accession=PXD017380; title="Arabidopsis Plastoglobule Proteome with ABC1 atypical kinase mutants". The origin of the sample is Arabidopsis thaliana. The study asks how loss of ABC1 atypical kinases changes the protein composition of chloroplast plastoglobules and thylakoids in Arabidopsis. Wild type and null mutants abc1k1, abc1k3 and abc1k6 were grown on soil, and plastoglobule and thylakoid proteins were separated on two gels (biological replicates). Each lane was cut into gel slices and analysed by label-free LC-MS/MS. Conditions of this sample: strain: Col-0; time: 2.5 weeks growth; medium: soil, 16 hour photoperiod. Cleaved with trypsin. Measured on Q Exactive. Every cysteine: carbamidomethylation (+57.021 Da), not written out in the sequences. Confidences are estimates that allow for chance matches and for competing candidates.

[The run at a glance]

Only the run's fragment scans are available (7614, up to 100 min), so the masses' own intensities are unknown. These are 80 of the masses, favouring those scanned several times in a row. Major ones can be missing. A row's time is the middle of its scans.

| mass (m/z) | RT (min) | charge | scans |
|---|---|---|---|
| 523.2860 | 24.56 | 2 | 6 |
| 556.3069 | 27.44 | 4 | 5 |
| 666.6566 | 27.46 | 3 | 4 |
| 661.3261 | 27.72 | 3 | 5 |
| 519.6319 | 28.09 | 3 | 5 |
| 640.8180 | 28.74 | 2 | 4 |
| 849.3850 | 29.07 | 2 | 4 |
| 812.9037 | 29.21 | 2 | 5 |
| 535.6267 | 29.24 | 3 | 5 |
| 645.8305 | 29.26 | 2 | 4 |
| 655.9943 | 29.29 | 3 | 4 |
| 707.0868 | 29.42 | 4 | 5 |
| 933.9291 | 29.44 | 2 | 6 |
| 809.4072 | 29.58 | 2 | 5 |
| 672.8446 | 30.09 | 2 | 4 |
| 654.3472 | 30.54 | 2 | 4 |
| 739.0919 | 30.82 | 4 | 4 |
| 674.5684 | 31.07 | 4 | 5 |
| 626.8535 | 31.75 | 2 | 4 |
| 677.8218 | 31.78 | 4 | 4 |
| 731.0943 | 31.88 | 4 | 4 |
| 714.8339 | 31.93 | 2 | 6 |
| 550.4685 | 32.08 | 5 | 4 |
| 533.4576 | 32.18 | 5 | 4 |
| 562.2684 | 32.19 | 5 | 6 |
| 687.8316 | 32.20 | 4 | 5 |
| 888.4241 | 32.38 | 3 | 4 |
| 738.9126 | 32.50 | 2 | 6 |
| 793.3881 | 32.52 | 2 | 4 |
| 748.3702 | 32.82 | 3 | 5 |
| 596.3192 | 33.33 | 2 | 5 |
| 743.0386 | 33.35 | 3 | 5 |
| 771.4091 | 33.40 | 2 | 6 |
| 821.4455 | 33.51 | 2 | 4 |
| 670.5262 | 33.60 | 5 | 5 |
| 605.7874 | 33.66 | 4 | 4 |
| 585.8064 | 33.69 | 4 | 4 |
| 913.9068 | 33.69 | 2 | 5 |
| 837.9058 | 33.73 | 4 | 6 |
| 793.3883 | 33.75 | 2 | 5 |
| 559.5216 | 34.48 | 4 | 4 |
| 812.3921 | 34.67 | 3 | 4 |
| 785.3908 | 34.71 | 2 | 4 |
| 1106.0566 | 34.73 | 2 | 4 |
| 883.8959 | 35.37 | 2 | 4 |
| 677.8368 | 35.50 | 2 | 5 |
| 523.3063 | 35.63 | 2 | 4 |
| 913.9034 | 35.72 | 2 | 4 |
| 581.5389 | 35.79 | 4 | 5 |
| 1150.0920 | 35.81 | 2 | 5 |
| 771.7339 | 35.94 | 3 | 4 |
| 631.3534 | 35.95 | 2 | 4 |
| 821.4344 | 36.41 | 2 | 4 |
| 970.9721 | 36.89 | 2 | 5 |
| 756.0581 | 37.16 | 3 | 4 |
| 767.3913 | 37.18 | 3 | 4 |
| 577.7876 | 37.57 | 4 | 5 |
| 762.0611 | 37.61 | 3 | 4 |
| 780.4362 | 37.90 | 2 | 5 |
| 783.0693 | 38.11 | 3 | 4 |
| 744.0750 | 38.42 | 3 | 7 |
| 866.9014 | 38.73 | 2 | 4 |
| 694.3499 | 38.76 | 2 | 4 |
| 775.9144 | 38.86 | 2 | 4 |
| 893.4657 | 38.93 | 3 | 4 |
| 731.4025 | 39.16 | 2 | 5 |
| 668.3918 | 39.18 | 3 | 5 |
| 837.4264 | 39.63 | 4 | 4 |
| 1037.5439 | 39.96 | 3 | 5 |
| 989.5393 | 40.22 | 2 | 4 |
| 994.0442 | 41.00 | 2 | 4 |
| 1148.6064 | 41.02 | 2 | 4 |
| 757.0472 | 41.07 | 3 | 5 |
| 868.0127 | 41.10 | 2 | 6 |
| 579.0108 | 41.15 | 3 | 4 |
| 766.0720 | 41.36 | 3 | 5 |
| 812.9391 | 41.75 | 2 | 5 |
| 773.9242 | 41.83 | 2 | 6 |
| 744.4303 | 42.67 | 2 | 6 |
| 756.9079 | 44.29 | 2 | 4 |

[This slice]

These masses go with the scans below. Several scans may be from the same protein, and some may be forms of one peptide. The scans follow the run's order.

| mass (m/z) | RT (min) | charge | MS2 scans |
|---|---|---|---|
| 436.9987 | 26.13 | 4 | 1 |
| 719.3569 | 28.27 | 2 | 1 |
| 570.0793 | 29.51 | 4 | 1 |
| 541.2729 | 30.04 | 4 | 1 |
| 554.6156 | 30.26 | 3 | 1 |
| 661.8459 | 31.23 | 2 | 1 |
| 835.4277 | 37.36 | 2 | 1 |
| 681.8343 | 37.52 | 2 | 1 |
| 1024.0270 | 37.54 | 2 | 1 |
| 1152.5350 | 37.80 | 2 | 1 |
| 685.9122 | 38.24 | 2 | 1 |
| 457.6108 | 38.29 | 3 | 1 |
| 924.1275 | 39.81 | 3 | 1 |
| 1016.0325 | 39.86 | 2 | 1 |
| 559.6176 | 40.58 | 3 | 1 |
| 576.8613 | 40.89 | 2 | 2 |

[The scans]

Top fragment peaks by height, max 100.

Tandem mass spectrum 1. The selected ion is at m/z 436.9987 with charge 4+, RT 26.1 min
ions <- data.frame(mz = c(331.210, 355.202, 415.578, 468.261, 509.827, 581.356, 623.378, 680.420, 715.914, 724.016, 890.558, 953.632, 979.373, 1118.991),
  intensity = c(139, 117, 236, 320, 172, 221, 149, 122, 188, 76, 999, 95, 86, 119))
Hits:
1) LSNGEPEKPLVIHVGR 90%
Fragment assignments: 331.210 = y3, 468.261 = y4, 509.827 = y9^2+, 581.356 = y5, 680.420 = y6, 715.914 = y13^2+, 890.558 = y8

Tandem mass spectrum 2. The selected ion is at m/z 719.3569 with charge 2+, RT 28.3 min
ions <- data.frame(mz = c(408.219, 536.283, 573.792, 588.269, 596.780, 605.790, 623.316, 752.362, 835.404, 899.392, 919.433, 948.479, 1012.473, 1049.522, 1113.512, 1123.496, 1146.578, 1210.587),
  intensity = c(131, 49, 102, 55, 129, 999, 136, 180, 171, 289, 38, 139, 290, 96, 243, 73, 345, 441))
Hits:
1) LNPTLM[Oxidation]ESQNFK 99%
Fragment assignments: 408.219 = y3, 536.283 = y4, 573.792 = y10-64^2+, 588.269 = int. PTLM[Oxidation]E, 596.780 = y10-18^2+, 605.790 = y10^2+, 623.316 = y5, 752.362 = y6, 899.392 = y7, 948.479 = y8-64, 1012.473 = y8, 1049.522 = y9-64, 1113.512 = y9, 1146.578 = y10-64, 1210.587 = y10

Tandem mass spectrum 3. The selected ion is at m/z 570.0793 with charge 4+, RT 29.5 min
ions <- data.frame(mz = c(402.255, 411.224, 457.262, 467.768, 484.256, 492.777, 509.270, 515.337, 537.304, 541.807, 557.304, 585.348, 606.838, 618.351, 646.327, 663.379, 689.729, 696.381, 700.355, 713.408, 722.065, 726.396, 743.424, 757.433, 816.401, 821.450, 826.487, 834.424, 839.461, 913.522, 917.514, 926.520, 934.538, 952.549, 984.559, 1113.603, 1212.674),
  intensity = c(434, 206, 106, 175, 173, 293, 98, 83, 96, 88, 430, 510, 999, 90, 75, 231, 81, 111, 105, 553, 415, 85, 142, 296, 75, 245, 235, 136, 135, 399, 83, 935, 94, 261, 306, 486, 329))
Hits:
1) IPSKPISQTIVEASLQGKPQR 99%
Fragment assignments: 457.262 = y8^2+, 467.768 = b9-18^2+, 492.777 = y9^2+, 541.807 = y20^4+, 557.304 = y10^2+, 585.348 = y5, 606.838 = y11^2+, 663.379 = y12^2+, 689.729 = y19^3+, 696.381 = y6-17, 713.408 = y6, 722.065 = y20^3+, 821.450 = y15^2+, 826.487 = y7, 913.522 = y8, 917.514 = y17-18^2+, 926.520 = y17^2+, 934.538 = b9-18, 952.549 = b9, 984.559 = y9, 1113.603 = y10, 1212.674 = y11

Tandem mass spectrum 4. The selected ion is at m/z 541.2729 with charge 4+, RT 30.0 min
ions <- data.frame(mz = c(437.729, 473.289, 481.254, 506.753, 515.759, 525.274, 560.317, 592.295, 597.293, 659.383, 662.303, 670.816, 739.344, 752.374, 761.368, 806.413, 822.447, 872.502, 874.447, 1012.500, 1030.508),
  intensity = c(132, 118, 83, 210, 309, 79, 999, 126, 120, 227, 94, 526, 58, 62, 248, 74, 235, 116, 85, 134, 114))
Hits:
1) GTGTHHAVLSSYEYVSQGLR 90%
Fragment assignments: 437.729 = b9^2+, 473.289 = y4, 481.254 = b10^2+, 515.759 = b11-18^2+, 560.317 = y5, 592.295 = y10-18^2+, 597.293 = b12-18^2+, 659.383 = y6, 662.303 = b7, 670.816 = b13^2+, 761.368 = b8, 822.447 = y7, 874.447 = b9, 1030.508 = b11-18

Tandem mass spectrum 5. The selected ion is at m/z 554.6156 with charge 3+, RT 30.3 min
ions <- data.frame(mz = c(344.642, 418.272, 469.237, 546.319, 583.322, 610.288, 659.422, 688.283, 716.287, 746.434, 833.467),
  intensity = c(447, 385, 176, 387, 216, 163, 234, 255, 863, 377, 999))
Hits:
1) YHHDYLSSLQASIK 90%
Fragment assignments: 418.272 = y4, 546.319 = y5, 659.422 = y6, 688.283 = a5, 716.287 = b5, 746.434 = y7, 833.467 = y8

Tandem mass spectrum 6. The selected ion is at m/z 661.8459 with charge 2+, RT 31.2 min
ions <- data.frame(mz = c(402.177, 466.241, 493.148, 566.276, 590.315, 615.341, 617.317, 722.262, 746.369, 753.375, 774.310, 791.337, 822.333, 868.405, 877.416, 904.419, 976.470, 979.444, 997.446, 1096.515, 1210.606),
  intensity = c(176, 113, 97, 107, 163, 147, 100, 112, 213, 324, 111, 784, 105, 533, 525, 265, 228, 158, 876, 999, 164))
Hits:
1) ILVEDYSDIQK 99%
Fragment assignments: 590.315 = y5, 753.375 = y6, 868.405 = y7, 979.444 = y8-18, 997.446 = y8, 1096.515 = y9

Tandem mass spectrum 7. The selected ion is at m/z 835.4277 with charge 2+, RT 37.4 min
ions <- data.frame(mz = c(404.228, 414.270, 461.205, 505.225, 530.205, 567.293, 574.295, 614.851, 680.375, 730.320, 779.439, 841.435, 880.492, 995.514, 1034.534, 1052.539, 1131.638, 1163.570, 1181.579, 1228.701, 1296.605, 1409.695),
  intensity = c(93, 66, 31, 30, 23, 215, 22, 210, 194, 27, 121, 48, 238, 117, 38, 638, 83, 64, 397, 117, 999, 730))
Hits:
1) LFLDEGDTVIYTAGR 99%
Fragment assignments: 404.228 = y4, 567.293 = y5, 680.375 = y6, 779.439 = y7, 880.492 = y8, 995.514 = y9, 1034.534 = y10-18, 1052.539 = y10, 1163.570 = y11-18, 1181.579 = y11, 1296.605 = y12, 1409.695 = y13

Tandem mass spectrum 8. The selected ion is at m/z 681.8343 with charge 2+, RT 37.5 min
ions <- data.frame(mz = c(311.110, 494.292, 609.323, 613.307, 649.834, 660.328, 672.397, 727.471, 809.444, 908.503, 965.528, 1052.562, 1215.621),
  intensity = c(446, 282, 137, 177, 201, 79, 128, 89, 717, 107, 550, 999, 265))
Hits:
1) M[Oxidation]YSGVSLDSFLK 99%
Fragment assignments: 311.110 = b2, 494.292 = y4, 609.323 = y5, 649.834 = parent-64^2+, 809.444 = y7, 908.503 = y8, 965.528 = y9, 1052.562 = y10, 1215.621 = y11

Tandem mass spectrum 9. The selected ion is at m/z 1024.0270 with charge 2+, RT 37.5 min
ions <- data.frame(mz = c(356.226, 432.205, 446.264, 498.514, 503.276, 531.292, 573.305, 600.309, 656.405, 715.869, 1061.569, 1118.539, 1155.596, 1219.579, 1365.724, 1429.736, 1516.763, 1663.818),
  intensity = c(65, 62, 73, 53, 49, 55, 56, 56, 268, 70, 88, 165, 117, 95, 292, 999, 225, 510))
Hits:
1) GVGAVFSPITGEM[Oxidation]EPIEIGK 90%
Fragment assignments: 446.264 = y4, 531.292 = b6, 600.309 = b7-18, 656.405 = y6, 1118.539 = y10, 1155.596 = y11-64, 1219.579 = y11, 1365.724 = y13-64, 1429.736 = y13, 1516.763 = y14, 1663.818 = y15

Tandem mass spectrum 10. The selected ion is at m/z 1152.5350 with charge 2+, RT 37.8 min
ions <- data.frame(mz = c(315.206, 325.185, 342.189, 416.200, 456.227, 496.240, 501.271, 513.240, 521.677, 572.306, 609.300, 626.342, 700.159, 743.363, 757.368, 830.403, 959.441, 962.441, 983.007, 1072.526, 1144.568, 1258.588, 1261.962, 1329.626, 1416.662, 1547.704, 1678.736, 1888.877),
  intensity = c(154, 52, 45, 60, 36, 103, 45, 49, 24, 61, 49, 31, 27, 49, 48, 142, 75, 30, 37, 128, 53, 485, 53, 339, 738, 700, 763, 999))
Hits:
1) MGINPIMMSAGELESGNAGEPAK 99%
Fragment assignments: 315.206 = y3, 325.185 = int. INP, 416.200 = b4, 456.227 = int. NPIM, 501.271 = y5, 513.240 = b5, 572.306 = y6, 609.300 = b6-17, 626.342 = b6, 743.363 = y8, 757.368 = b7, 830.403 = y9, 959.441 = y10, 1072.526 = y11, 1258.588 = y13, 1329.626 = y14, 1416.662 = y15, 1547.704 = y16, 1678.736 = y17, 1888.877 = y19

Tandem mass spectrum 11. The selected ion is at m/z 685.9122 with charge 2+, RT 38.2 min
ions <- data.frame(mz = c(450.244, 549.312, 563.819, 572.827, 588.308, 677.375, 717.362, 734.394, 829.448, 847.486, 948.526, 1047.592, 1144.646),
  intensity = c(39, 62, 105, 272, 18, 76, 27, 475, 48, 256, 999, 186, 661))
Hits:
1) LIPVTLGQVFQR 99%
Fragment assignments: 450.244 = y3, 549.312 = y4, 563.819 = y10-18^2+, 572.827 = y10^2+, 677.375 = y5, 717.362 = y6-17, 734.394 = y6, 847.486 = y7, 948.526 = y8, 1047.592 = y9, 1144.646 = y10

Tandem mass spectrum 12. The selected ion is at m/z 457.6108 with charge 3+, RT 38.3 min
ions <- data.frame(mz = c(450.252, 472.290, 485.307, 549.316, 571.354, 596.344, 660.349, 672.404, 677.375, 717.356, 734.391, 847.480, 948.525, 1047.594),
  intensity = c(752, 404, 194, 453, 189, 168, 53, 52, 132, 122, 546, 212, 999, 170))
The same neutral mass as scan 11, at another charge and at about the same time. Shared peaks include scan 11's y3, y4, y5, y6, y7, y8 and y9.
Hits:
1) LIPVTLGQVFQR 99%
Fragment assignments: 450.252 = y3, 549.316 = y4, 596.344 = int. PVTLGQ, 660.349 = y5-17, 677.375 = y5, 734.391 = y6, 847.480 = y7, 948.525 = y8, 1047.594 = y9

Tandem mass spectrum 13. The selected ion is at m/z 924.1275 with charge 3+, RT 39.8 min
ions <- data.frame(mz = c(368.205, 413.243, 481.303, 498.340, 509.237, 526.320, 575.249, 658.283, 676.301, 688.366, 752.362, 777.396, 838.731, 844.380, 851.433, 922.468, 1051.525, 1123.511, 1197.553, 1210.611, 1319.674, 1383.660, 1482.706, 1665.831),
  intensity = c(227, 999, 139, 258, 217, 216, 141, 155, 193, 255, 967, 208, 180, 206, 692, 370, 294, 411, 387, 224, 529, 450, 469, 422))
Hits:
1) GLELIPSENFTSVSVM[Oxidation]QAVGSVM[Oxidation]TNK 90%
Fragment assignments: 413.243 = b4, 509.237 = y4, 526.320 = b5, 575.249 = int. PSENF, 688.366 = y7-64, 752.362 = y7, 851.433 = y8, 922.468 = y9, 1197.553 = y11, 1383.660 = y13, 1482.706 = y14

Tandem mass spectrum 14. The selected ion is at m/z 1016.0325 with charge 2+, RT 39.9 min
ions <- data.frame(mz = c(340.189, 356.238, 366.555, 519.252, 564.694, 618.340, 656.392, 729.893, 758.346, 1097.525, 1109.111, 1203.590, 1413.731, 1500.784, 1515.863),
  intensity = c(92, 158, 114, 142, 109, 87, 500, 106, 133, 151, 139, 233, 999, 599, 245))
Compared with scan 9, this peptide measures about 15.99 Da lighter. Recurring here: scan 9's y6. Moved by the same mass: scan 9's y11 to 1203.590, y13 to 1413.731, y14 to 1500.784.
Hits:
1) GVGAVFSPITGEMEPIEIGK 60%
Fragment assignments: 340.189 = int. EPI, 656.392 = y6, 1203.590 = y11, 1413.731 = y13, 1500.784 = y14

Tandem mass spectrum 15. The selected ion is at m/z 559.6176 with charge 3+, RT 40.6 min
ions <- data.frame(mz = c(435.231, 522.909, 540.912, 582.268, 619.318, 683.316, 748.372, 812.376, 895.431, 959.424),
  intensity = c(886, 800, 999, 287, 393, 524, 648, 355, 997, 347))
Hits:
1) ISAVSIFFETM[Oxidation]PYR 90%
Fragment assignments: 435.231 = y3, 582.268 = y4, 619.318 = y5-64, 683.316 = y5, 895.431 = y7-64, 959.424 = y7

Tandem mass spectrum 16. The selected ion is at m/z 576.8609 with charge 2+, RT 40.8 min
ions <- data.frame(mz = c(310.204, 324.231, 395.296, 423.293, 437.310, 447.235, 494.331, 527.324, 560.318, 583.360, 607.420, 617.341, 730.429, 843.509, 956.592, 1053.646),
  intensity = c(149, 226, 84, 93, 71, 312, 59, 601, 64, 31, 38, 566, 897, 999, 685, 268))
Hits:
1) VPLILGIWGGK 99%
Fragment assignments: 324.231 = int. PLI, 423.293 = b4, 437.310 = int. PLIL, 447.235 = y4, 494.331 = int. PLILG, 527.324 = y10^2+, 560.318 = y5, 607.420 = int. PLILGI, 617.341 = y6, 730.429 = y7, 843.509 = y8, 956.592 = y9, 1053.646 = y10

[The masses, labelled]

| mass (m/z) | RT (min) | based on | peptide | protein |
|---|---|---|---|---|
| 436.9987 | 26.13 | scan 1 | LSNGEPEKPLVIHVGR | SQD2 |
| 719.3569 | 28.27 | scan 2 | LNPTLM[Oxidation]ESQNFK | BAM2 |
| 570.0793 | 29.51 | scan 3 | IPSKPISQTIVEASLQGKPQR | F13K23.5 |
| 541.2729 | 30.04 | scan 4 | GTGTHHAVLSSYEYVSQGLR | RCA |
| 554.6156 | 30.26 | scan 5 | YHHDYLSSLQASIK | BGLU40 |
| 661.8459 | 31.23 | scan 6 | ILVEDYSDIQK | At3g49140 |
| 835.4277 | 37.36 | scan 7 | LFLDEGDTVIYTAGR | CTPA1 |
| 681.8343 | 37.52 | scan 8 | M[Oxidation]YSGVSLDSFLK | HISN8 |
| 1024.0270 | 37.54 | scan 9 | GVGAVFSPITGEM[Oxidation]EPIEIGK | Uncharacterized protein At2g44760 (O80515) |
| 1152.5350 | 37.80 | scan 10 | MGINPIMMSAGELESGNAGEPAK | RCA |
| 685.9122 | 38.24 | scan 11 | LIPVTLGQVFQR | PAP6 |
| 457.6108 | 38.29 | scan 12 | LIPVTLGQVFQR | PAP6 |
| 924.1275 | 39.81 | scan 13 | GLELIPSENFTSVSVM[Oxidation]QAVGSVM[Oxidation]TNK | SHM1 |
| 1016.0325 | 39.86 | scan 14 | GVGAVFSPITGEMEPIEIGK (uncertain) | Uncharacterized protein At2g44760 (O80515), if the peptide is right |
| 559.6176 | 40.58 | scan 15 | ISAVSIFFETM[Oxidation]PYR | SHM1 (or a close relative) |
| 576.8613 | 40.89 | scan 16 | VPLILGIWGGK | RCA |

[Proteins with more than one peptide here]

- Scans 4, 10 and 16: 3 peptides of Ribulose bisphosphate carboxylase/oxygenase activase, chloroplastic (RCA, P10896). These scans cover residues 101-120, 157-167 and 182-204 of its 474 residues.
- Scans 13 and 15: 2 peptides of Serine hydroxymethyltransferase 1, mitochondrial (SHM1, Q9SZJ5). These scans cover residues 76-101 and 189-202 of its 517 residues. 1 of the peptides could also come from a close relative.